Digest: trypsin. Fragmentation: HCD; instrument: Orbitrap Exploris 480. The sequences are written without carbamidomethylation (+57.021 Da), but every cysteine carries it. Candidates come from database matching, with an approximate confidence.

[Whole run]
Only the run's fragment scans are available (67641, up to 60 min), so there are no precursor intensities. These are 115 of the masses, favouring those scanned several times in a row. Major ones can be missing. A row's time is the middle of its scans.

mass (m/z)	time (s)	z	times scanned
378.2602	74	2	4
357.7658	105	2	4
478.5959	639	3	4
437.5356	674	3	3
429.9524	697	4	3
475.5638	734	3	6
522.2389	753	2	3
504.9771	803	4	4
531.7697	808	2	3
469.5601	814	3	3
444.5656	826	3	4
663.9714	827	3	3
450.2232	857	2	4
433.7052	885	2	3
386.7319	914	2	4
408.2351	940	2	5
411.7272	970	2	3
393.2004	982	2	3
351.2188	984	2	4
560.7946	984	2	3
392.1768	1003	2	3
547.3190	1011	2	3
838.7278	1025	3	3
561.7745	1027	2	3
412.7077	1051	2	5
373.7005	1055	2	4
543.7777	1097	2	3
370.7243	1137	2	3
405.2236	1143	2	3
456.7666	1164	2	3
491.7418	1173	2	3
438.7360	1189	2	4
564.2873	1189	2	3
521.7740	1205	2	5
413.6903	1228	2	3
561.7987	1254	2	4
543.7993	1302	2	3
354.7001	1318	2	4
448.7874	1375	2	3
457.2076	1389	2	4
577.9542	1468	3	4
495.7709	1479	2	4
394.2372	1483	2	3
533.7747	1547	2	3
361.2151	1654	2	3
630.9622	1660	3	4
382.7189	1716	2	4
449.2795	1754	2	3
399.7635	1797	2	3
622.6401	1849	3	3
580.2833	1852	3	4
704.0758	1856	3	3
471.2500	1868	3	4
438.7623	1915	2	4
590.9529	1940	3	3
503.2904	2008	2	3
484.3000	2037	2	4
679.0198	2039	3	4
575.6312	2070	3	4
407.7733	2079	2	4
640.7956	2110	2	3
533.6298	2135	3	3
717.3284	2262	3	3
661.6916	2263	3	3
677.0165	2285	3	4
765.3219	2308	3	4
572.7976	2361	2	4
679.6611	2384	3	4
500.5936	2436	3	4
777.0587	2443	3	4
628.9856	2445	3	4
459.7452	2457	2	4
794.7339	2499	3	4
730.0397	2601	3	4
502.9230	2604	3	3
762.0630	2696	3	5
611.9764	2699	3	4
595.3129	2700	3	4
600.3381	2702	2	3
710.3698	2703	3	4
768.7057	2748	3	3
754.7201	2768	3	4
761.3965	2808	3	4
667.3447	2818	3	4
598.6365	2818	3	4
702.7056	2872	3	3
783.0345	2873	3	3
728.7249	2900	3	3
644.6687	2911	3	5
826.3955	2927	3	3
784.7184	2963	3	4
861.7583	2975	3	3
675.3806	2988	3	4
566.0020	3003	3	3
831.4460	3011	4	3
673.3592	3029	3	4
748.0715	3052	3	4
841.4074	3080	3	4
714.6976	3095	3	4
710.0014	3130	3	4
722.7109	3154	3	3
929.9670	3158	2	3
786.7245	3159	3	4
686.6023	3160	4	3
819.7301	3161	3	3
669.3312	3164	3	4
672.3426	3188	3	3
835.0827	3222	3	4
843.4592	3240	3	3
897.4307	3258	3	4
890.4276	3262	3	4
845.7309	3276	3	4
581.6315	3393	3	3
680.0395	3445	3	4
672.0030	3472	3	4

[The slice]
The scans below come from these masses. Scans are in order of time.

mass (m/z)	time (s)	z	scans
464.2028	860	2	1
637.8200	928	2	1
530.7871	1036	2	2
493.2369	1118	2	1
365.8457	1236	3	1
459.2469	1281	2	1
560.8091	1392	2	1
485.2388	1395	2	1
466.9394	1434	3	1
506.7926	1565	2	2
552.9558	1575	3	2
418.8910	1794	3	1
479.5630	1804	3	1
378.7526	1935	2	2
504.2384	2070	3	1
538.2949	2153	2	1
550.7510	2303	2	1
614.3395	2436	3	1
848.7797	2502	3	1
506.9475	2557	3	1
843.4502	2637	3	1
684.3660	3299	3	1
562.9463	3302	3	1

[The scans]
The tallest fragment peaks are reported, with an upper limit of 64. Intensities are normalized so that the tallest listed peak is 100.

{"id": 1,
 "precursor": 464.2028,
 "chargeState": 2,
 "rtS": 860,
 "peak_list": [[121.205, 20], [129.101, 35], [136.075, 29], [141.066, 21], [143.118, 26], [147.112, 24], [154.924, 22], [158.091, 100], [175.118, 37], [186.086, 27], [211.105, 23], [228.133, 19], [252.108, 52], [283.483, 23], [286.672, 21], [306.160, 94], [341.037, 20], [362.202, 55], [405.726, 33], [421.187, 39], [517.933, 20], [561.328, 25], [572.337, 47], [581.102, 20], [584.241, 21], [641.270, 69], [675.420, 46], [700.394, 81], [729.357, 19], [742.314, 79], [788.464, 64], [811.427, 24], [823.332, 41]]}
Peptide: NATGYDMR
Assignment confidence: firm
Alternative assignments: none
Explained peaks:
ion	m/z
y1	175.118
y2	306.160
y3	421.187
y4	584.241
y5	641.270
y6	742.314
b2	186.086
a2	158.091
Imm-Y	136.075

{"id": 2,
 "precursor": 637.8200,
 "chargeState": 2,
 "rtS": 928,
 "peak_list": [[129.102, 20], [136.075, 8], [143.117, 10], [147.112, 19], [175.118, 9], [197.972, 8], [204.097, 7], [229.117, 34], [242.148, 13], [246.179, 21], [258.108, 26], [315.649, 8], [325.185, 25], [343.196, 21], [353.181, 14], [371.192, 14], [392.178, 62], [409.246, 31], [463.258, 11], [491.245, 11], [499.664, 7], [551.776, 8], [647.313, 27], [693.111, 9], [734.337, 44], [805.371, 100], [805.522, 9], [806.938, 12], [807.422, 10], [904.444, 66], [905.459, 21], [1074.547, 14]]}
Peptide: EAGLVASGSEAQR
Assignment confidence: firm
Alternative assignments: none
Explained peaks:
ion	m/z
y1	175.118
y6	647.313
y7	734.337
y8	805.371
y9	904.444
y11	1074.547
b3	258.108
b4	371.192
y6-NH3²⁺	315.649
b4-H2O	353.181
a4	343.196
int(AGL)	242.148

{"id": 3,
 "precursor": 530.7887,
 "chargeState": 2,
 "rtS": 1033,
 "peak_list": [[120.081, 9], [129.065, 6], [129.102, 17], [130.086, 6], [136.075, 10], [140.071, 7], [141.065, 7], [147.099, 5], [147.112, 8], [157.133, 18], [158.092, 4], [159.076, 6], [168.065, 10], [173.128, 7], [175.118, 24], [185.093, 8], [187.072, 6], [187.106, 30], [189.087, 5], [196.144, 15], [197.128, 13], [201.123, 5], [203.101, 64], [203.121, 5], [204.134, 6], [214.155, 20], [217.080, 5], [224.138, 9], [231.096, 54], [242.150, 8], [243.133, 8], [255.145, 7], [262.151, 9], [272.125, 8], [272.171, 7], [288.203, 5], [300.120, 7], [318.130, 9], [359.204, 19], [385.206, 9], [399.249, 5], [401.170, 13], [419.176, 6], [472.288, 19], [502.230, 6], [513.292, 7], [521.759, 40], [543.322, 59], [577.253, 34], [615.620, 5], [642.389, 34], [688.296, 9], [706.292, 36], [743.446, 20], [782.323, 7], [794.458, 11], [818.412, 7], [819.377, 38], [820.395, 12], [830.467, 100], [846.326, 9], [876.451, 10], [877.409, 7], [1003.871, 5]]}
Peptide: TESTVAISPR
Assignment confidence: good
Alternative assignments: none
Explained peaks:
ion	m/z
y1	175.118
y2	272.171
y3	359.204
y4	472.288
y5	543.322
y6	642.389
y7	743.446
y8	830.467
b2	231.096
b3	318.130
b4	419.176
y1-NH3	158.092
y2-NH3	255.145
b3-H2O	300.120
b4-H2O	401.170
a2	203.101
int(TV-CO)	173.128
int(SP)	185.093
int(ST)	189.087
int(TV)	201.123
int(ES)	217.080

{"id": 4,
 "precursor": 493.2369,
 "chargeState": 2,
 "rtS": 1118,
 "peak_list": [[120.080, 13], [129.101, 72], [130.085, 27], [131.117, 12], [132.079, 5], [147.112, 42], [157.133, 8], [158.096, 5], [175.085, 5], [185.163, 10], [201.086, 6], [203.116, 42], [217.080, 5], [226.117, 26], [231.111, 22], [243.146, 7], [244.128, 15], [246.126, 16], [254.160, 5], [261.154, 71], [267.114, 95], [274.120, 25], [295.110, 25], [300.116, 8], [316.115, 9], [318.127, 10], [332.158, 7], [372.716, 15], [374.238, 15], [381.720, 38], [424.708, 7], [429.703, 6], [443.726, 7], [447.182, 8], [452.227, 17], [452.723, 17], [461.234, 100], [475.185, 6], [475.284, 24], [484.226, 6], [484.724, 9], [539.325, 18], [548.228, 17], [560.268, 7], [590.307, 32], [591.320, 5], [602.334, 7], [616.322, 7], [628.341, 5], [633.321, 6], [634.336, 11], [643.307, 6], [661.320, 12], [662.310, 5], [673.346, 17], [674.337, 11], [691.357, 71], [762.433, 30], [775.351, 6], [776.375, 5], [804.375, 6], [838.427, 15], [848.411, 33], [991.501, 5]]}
Peptide: M(+15.99)FTDTINK
Assignment confidence: firm
Alternative assignments: none
Explained peaks:
ion	m/z
y1	147.112
y2	261.154
y3	374.238
y4	475.284
y5	590.307
y6	691.357
y7	838.427
b2	295.110
y1-H2O	129.101
y1-NH3	130.085
y2-H2O	243.146
y2-NH3	244.128
y6-H2O	673.346
y6-NH3	674.337
b2-CH4SO	231.111
b3-CH4SO	332.158
b4-CH4SO	447.182
b5-CH4SO	548.228
b6-CH4SO	661.320
b7-CH4SO	775.351
a2	267.114
prec-CH4SO²⁺	461.234
prec-H2O²⁺	484.226
prec-NH3²⁺	484.724
int(TD)	217.080
int(TDT-H2O)	300.116
int(TDT)	318.127
Imm-F	120.080

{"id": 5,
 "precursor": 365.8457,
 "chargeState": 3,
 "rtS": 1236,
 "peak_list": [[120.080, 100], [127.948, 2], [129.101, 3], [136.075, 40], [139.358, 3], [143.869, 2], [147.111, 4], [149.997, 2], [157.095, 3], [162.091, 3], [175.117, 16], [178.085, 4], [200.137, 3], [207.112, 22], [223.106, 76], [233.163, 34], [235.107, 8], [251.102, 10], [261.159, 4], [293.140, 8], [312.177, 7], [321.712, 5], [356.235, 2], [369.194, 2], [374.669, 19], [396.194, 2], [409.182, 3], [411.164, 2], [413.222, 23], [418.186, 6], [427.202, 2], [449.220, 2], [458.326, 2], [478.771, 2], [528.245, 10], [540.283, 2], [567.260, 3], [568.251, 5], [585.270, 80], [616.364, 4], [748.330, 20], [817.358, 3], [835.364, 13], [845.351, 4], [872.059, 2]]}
Peptide: LFSYGDTHR
Assignment confidence: firm
Alternative assignments: none
Explained peaks:
ion	m/z
y1	175.117
y2	312.177
y3	413.222
y3²⁺	207.112
y4	528.245
y5	585.270
y5²⁺	293.140
y6	748.330
y6²⁺	374.669
y7	835.364
y7²⁺	418.186
b2	261.159
y3-NH3	396.194
y5-H2O	567.260
y5-NH3	568.251
y7-H2O	817.358
y7-H2O²⁺	409.182
a2	233.163
int(SY-CO)	223.106
int(FS)	235.107
int(SY)	251.102
Imm-F	120.080
Imm-Y	136.075

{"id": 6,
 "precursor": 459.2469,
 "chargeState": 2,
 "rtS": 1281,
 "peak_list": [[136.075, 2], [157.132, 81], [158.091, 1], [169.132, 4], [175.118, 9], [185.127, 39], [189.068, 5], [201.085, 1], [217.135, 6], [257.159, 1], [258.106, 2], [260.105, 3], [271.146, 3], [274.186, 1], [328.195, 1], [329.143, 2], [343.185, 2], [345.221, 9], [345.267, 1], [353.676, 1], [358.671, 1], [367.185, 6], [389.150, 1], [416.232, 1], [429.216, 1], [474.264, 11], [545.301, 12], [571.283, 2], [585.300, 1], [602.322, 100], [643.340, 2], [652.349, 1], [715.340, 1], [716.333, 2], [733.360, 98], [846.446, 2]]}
Peptide: ALMGAEAVR
Assignment confidence: firm
Alternative assignments: none
Explained peaks:
ion	m/z
y1	175.118
y2	274.186
y3	345.221
y4	474.264
y5	545.301
y6	602.322
y7	733.360
y7²⁺	367.185
y8	846.446
b2	185.127
y1-NH3	158.091
y2-NH3	257.159
y3-NH3	328.195
y6-NH3	585.300
y7-NH3	716.333
y7-NH3²⁺	358.671
a2	157.132
int(MG)	189.068
int(AE)	201.085
int(GAE)	258.106
int(MGA)	260.105
int(GAEA)	329.143

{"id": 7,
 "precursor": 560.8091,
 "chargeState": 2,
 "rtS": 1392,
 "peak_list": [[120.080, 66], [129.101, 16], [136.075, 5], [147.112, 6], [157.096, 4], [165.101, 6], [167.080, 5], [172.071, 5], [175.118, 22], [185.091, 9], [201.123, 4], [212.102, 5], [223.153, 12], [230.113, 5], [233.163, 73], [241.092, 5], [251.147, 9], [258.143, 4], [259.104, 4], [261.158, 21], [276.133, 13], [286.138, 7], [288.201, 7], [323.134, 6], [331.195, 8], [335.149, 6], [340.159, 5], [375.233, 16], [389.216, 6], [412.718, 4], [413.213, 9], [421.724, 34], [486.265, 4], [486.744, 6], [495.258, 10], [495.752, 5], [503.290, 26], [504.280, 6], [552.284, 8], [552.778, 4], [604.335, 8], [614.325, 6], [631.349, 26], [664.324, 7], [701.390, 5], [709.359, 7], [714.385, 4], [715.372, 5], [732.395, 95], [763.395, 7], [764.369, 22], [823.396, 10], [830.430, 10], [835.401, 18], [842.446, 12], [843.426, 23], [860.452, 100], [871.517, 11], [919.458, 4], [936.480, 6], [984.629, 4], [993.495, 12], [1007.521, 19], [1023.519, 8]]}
Peptide: LFQTQQSLR
Assignment confidence: firm
Alternative assignments: none
Explained peaks:
ion	m/z
y1	175.118
y2	288.201
y3	375.233
y4	503.290
y5	631.349
y6	732.395
y7	860.452
y8	1007.521
b2	261.158
b3	389.216
y4-NH3	486.265
y5-NH3	614.325
y6-H2O	714.385
y6-NH3	715.372
y7-H2O	842.446
y7-NH3	843.426
y7-H2O²⁺	421.724
y8-H2O²⁺	495.258
y8-NH3²⁺	495.752
a2	233.163
int(SL)	201.123
int(QT-H2O)	212.102
int(QT)	230.113
int(FQ)	276.133
Imm-F	120.080

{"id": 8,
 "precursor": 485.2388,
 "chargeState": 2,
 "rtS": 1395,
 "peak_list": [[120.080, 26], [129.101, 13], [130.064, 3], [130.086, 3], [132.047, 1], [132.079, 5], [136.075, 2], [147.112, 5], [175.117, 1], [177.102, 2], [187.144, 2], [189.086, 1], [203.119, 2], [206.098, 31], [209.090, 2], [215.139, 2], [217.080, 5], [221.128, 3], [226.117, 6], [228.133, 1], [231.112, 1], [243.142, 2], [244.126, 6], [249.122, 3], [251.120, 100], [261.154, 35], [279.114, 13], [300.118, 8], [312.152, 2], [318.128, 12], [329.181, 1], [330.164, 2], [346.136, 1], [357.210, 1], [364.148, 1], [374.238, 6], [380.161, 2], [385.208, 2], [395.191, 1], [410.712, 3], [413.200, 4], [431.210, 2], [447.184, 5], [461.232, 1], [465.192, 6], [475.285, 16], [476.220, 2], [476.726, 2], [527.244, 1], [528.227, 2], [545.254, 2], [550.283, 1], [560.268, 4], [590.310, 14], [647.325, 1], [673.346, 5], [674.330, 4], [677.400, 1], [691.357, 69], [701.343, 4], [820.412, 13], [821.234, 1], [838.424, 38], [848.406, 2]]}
Relative to scan 4, the neutral mass is about 16.00 Da lighter. Shared peaks include scan 4's y1, y2, y3, y4, y5, y6 and y7. Shifted by that mass: scan 4's b2 to 279.114.
Peptide: MFTDTINK
Assignment confidence: firm
Alternative assignments: none
Explained peaks:
ion	m/z
y1	147.112
y2	261.154
y3	374.238
y4	475.285
y5	590.310
y6	691.357
y7	838.424
b2	279.114
b3	380.161
y1-H2O	129.101
y1-NH3	130.086
y2-H2O	243.142
y2-NH3	244.126
y3-NH3	357.210
y6-H2O	673.346
y6-NH3	674.330
y7-H2O	820.412
y7-H2O²⁺	410.712
a2	251.120
prec-NH3²⁺	476.726
int(TI-CO)	187.144
int(TD-CO)	189.086
int(TI)	215.139
int(TD)	217.080
int(FT-CO)	221.128
int(IN)	228.133
int(FT-H2O)	231.112
int(FT)	249.122
int(TDT-H2O)	300.118
int(DTI-H2O)	312.152
int(TDT)	318.128
int(TIN)	329.181
int(DTI)	330.164
int(FTD-H2O)	346.136
int(FTD)	364.148
int(TDTI)	431.210
int(FTDT)	465.192
Imm-F	120.080

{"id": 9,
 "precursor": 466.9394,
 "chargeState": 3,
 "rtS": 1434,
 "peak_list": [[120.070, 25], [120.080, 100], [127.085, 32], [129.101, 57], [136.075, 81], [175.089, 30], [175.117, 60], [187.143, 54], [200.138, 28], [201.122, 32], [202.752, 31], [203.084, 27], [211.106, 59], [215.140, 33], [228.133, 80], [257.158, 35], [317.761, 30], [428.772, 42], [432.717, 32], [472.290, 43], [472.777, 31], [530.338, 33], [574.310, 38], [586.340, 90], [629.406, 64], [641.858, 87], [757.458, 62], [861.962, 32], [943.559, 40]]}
Peptide: VQVESVQVLNRK
Assignment confidence: firm
Alternative assignments: none
Explained peaks:
ion	m/z
y4	530.338
y5	629.406
y6	757.458
y7²⁺	428.772
y8	943.559
y8²⁺	472.290
y10²⁺	586.340
b2	228.133
y1-H2O	129.101
y4-NH3²⁺	257.158
y11-NH3²⁺	641.858
b2-NH3	211.106
a2	200.138

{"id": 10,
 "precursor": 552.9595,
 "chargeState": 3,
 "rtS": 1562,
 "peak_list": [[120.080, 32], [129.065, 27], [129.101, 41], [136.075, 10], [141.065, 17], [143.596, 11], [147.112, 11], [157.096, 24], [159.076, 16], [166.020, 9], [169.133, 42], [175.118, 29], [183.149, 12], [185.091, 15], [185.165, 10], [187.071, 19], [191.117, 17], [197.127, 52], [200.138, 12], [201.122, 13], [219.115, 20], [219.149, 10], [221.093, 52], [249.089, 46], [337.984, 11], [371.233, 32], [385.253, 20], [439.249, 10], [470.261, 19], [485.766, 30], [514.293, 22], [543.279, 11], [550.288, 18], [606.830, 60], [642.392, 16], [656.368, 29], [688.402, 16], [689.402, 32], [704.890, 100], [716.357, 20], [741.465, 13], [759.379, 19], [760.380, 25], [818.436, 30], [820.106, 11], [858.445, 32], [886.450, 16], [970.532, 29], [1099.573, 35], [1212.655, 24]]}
Peptide: M(+15.99)TPVIEGGDVKEPLR
Assignment confidence: firm
Alternative assignments: none
Explained peaks:
ion	m/z
y1	175.118
y3	385.253
y4	514.293
y5	642.392
y6	741.465
y6²⁺	371.233
y9	970.532
y9²⁺	485.766
y10	1099.573
y10²⁺	550.288
y11	1212.655
y11²⁺	606.830
y12²⁺	656.368
y13²⁺	704.890
y13³⁺	470.261
b2	249.089
b2-CH4SO	185.091
a2	221.093
int(EG-CO)	159.076
int(PV-CO)	169.133
int(EG)	187.071
int(PV)	197.127

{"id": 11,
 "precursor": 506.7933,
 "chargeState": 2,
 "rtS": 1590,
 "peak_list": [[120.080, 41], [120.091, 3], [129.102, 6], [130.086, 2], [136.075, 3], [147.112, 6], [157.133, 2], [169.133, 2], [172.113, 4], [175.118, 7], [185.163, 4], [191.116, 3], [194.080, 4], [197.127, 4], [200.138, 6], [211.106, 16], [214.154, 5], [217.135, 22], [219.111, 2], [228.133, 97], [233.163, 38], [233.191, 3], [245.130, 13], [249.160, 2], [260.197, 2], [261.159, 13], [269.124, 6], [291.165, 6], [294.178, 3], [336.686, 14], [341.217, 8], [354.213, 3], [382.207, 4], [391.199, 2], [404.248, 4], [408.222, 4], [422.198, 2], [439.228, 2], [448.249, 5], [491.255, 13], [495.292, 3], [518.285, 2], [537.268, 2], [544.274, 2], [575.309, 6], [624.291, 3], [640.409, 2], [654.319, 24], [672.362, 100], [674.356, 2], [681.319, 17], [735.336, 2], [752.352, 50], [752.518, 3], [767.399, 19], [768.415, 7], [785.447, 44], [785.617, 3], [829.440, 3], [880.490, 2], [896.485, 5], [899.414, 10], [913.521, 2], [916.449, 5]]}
Peptide: VQLPGNLGSK
Assignment confidence: firm
Alternative assignments: none
Explained peaks:
ion	m/z
y1	147.112
y3	291.165
y4	404.248
y5	518.285
y6	575.309
y7	672.362
y7²⁺	336.686
y8	785.447
b2	228.133
b3	341.217
b5	495.292
y1-H2O	129.102
y1-NH3	130.086
y8-NH3	768.415
y9-NH3	896.485
y9-H2O²⁺	448.249
b2-NH3	211.106
a2	200.138
int(PGN)	269.124
int(LPGN)	382.207
int(PGNLG)	439.228

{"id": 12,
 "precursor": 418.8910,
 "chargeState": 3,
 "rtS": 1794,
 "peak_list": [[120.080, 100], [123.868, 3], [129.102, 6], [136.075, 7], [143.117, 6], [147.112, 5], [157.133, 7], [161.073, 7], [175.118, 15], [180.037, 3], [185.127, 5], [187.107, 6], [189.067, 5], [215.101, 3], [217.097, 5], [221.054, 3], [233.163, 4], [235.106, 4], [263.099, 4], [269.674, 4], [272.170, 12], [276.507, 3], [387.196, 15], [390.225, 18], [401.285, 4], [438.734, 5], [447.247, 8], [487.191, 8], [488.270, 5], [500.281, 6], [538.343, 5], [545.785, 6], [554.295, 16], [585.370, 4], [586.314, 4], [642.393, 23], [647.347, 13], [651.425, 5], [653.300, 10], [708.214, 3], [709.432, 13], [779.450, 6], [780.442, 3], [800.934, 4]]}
Peptide: FDVNHGSLIPR
Assignment confidence: firm
Alternative assignments: none
Explained peaks:
ion	m/z
y1	175.118
y2	272.170
y5	585.370
y6	642.393
y7	779.450
y7²⁺	390.225
y8²⁺	447.247
y10²⁺	554.295
b2	263.099
y8-NH3²⁺	438.734
y9-NH3²⁺	488.270
y10-NH3²⁺	545.785
a2	235.106
int(DV-CO)	187.107
int(DV)	215.101
Imm-F	120.080

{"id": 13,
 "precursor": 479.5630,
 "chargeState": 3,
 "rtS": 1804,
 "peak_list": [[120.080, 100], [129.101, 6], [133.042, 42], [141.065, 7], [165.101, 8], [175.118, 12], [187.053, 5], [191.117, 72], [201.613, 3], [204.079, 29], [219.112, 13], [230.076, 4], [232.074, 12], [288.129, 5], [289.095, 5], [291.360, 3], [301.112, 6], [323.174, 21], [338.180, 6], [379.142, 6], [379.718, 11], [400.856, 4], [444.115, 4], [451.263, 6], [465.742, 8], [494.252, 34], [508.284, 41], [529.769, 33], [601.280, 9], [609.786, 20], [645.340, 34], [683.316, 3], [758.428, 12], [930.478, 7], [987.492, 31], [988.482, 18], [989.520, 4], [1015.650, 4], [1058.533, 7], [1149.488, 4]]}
Peptide: AFCAGGDLHGLYR
Assignment confidence: firm
Alternative assignments: none
Explained peaks:
ion	m/z
y1	175.118
y2	338.180
y3	451.263
y4	508.284
y5	645.340
y5²⁺	323.174
y6	758.428
y6²⁺	379.718
y8	930.478
y8²⁺	465.742
y9	987.492
y9²⁺	494.252
y10	1058.533
y10²⁺	529.769
y11²⁺	609.786
y12²⁺	683.316
b2	219.112
b3	379.142
y11-NH3²⁺	601.280
a2	191.117
int(CA-CO)	204.079
int(GGD)	230.076
int(CA)	232.074
int(CAG)	289.095
int(AGGD)	301.112
Imm-F	120.080
Imm-C(cam)	133.042

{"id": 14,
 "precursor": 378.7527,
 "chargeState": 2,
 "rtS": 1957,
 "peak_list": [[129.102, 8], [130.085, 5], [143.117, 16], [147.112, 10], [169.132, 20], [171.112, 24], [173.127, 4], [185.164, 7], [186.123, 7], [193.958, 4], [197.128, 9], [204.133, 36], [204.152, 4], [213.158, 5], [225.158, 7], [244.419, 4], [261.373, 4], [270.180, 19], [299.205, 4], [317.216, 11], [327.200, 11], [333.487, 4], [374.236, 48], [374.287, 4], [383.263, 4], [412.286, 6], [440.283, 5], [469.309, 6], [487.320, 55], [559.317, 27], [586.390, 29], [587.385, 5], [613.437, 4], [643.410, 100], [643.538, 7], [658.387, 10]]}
Peptide: LGVLGLGK
Assignment confidence: firm
Alternative assignments: none
Explained peaks:
ion	m/z
y1	147.112
y2	204.133
y3	317.216
y4	374.236
y5	487.320
y6	586.390
y7	643.410
b2	171.112
b3	270.180
b4	383.263
b5	440.283
y1-H2O	129.102
y1-NH3	130.085
y2-H2O	186.123
y3-H2O	299.205
a2	143.117
a5	412.286
int(VL-CO)	185.164
int(VL)	213.158
int(GVLG)	327.200

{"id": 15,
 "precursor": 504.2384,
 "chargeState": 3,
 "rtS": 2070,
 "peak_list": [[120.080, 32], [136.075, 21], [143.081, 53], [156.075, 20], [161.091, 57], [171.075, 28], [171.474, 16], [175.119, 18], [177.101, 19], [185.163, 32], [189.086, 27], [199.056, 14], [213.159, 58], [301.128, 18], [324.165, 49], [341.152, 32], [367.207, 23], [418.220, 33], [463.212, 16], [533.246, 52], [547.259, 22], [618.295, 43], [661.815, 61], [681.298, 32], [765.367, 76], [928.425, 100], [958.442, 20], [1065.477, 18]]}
Peptide: STSGLHYFAEGWR
Assignment confidence: firm
Alternative assignments: none
Explained peaks:
ion	m/z
y1	175.119
y3	418.220
y4	547.259
y5	618.295
y6	765.367
y7	928.425
y8	1065.477
y8²⁺	533.246
y11²⁺	661.815
b2	189.086
b2-H2O	171.075
a2	161.091
int(HY)	301.128
Imm-F	120.080
Imm-Y	136.075

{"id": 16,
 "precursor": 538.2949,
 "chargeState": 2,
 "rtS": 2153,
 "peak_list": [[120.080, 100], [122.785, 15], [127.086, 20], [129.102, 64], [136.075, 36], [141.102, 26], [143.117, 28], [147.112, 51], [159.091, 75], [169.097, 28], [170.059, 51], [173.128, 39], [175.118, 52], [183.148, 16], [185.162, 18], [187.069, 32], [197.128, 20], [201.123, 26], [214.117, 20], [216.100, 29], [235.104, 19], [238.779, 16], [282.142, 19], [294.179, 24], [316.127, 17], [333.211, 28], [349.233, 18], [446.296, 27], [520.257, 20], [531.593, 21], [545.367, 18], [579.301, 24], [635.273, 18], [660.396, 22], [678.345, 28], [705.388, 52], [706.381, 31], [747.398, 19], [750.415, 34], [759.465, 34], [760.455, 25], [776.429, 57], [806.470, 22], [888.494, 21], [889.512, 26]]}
Peptide: EGLACVLSVK
Assignment confidence: firm
Alternative assignments: none
Explained peaks:
ion	m/z
y1	147.112
y3	333.211
y4	446.296
y5	545.367
y6	705.388
y7	776.429
y8	889.512
b2	187.069
y1-H2O	129.102
b3-H2O	282.142

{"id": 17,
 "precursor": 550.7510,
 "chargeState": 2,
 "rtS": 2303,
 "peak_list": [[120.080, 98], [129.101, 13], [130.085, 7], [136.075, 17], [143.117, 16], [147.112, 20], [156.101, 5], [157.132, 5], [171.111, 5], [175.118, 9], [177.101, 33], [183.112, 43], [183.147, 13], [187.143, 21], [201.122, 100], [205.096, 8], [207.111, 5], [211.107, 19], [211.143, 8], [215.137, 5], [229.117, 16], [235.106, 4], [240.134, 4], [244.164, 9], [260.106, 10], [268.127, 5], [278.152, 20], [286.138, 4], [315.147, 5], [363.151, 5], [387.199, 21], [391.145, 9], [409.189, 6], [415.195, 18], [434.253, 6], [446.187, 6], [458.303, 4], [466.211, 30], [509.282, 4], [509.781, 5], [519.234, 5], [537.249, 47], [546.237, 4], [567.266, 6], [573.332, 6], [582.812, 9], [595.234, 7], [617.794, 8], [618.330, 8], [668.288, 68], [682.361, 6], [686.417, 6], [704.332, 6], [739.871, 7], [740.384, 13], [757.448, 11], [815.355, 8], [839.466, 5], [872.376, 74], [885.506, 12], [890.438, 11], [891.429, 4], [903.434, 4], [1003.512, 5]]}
Peptide: EVGFMAGMMK
Assignment confidence: firm
Alternative assignments: none
Explained peaks:
ion	m/z
y1	147.112
y2	278.152
y3	409.189
y4	466.211
y5	537.249
y6	668.288
y7	815.355
y8	872.376
b2	229.117
b3	286.138
y1-H2O	129.101
y1-NH3	130.085
b2-H2O	211.107
b3-H2O	268.127
b4-H2O	415.195
b5-H2O	546.237
a2	201.122
int(GF-CO)	177.101
int(GF)	205.096
int(MAG)	260.106
int(MAGM)	391.145
Imm-F	120.080

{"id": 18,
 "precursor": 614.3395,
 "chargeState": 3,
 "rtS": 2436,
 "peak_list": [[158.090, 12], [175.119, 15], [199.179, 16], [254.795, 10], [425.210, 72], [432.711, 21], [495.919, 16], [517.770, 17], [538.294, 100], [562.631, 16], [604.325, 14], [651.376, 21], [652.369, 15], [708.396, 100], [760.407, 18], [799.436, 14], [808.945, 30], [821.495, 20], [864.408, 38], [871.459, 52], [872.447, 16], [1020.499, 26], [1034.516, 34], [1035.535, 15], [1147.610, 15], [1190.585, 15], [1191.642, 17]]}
Peptide: VGSPERPLS(-18.01)DLGLISYR
Assignment confidence: speculative
Alternative assignments: VGSPE(-18.01)RPLSDLGLISYR [speculative]; VGSPERPLSD(-18.01)LGLISYR [speculative]
The doubt is over which residue is modified.
Explained peaks (first sequence):
ion	m/z
y1	175.119
y3	425.210
y4	538.294
y5	651.376
y6	708.396
y14²⁺	799.436
y16²⁺	871.459
b10	1020.499
y1-NH3	158.090

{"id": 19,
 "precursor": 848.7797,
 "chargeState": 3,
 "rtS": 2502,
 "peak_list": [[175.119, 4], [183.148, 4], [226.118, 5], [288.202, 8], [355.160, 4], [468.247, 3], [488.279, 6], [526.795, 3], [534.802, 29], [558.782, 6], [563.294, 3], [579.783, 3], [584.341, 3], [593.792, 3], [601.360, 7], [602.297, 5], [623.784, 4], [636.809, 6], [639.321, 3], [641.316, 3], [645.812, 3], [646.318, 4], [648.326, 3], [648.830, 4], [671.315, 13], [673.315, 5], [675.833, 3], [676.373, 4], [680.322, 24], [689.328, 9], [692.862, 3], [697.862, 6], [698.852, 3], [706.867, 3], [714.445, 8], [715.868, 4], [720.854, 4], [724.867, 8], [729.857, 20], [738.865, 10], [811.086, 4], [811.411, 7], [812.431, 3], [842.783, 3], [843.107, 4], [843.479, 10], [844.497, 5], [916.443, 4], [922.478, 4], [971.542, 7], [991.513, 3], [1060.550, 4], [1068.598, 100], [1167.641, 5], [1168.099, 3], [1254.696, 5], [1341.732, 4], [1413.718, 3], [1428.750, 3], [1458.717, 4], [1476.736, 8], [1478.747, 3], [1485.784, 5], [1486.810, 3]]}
Peptide: none found

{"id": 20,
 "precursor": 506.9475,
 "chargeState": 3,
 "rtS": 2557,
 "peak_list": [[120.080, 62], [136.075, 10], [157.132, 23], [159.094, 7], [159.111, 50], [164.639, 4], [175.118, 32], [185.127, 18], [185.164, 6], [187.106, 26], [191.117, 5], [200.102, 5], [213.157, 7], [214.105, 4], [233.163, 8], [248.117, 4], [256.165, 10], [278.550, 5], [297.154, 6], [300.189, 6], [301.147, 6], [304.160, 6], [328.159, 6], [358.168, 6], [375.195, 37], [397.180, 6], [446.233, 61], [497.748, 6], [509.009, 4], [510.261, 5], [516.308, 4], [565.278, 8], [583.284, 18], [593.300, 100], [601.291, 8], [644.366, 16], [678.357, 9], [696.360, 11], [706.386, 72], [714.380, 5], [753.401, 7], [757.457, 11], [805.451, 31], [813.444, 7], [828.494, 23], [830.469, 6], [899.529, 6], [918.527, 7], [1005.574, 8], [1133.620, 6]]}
Peptide: SVAQQSLVLFAAER
Assignment confidence: firm
Alternative assignments: none
Explained peaks:
ion	m/z
y1	175.118
y2	304.160
y3	375.195
y4	446.233
y5	593.300
y5²⁺	297.154
y6	706.386
y7	805.451
y8	918.527
y9	1005.574
y10	1133.620
b2	187.106
b6	601.291
b7	714.380
b8	813.444
y3-NH3	358.168
b6-H2O	583.284
b7-H2O	696.360
a2	159.111
int(LV-CO)	185.164
int(AQ)	200.102
int(LV)	213.157
int(SLV)	300.189
int(AQQ)	328.159
Imm-F	120.080

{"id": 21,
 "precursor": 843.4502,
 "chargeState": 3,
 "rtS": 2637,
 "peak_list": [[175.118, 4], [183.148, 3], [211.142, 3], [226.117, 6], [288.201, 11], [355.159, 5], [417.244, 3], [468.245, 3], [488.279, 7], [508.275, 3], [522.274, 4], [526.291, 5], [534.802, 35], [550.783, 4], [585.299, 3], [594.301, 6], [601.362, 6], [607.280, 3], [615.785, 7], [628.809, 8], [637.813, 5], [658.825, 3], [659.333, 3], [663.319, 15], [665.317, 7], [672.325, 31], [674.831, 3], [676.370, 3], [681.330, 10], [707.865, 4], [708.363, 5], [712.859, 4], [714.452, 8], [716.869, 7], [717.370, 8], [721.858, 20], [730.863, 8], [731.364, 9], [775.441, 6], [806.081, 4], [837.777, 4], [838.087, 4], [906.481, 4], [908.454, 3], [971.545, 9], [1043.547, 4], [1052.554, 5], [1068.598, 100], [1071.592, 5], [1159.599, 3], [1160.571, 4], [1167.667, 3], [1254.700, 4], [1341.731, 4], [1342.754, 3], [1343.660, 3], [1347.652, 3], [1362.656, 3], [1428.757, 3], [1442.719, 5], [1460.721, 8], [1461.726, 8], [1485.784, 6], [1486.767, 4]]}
Peptide: not identified

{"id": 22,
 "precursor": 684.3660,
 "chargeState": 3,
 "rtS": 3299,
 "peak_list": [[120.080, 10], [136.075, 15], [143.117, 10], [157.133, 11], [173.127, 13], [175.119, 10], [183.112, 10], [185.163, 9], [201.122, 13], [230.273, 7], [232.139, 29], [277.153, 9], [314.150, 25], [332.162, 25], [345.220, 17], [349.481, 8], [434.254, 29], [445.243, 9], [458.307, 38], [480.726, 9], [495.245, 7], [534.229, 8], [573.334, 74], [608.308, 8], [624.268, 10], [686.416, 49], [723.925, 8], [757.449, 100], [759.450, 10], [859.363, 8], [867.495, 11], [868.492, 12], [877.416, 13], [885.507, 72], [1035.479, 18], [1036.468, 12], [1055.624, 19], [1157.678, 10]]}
Peptide: ISMLYEGTTGIQALDLLGR
Assignment confidence: firm
Alternative assignments: none
Explained peaks:
ion	m/z
y1	175.119
y2	232.139
y3	345.220
y4	458.307
y5	573.334
y6	686.416
y7	757.449
y8	885.507
y10	1055.624
b2	201.122
b3	332.162
b4	445.243
b5	608.308
y8-H2O	867.495
y8-NH3	868.492
y8-H2O²⁺	434.254
b2-H2O	183.112
b3-H2O	314.150
b8-H2O	877.416
b10-H2O	1035.479
a2	173.127
int(LY)	277.153
Imm-Y	136.075

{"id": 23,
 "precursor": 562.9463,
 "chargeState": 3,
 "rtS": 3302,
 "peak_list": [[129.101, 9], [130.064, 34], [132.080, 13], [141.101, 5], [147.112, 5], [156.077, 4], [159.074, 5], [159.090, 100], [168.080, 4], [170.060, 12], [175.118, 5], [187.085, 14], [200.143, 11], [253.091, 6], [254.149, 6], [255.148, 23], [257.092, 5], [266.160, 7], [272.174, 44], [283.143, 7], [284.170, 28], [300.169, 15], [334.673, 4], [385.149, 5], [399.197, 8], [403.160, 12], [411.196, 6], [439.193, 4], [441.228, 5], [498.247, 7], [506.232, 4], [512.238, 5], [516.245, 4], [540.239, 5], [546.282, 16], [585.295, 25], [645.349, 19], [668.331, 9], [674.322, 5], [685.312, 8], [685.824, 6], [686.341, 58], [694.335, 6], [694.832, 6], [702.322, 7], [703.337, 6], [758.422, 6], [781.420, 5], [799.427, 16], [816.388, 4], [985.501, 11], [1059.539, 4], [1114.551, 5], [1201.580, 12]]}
Peptide: not identified

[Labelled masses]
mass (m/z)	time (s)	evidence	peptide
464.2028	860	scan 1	NATGYDMR
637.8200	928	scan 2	EAGLVASGSEAQR
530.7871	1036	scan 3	TESTVAISPR
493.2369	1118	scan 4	M(+15.99)FTDTINK
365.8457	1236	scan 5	LFSYGDTHR
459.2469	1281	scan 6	ALMGAEAVR
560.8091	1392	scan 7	LFQTQQSLR
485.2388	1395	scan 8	MFTDTINK
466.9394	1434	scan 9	VQVESVQVLNRK
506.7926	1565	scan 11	VQLPGNLGSK
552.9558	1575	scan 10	M(+15.99)TPVIEGGDVKEPLR
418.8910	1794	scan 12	FDVNHGSLIPR
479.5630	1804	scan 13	AFCAGGDLHGLYR
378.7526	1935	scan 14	LGVLGLGK
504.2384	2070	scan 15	STSGLHYFAEGWR
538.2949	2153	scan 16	EGLACVLSVK
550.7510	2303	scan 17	EVGFMAGMMK
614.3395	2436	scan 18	VGSPERPLS(-18.01)DLGLISYR (site uncertain)
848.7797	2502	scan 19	unlabelled
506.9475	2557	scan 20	SVAQQSLVLFAAER
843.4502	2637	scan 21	unlabelled
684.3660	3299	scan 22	ISMLYEGTTGIQALDLLGR
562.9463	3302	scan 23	unlabelled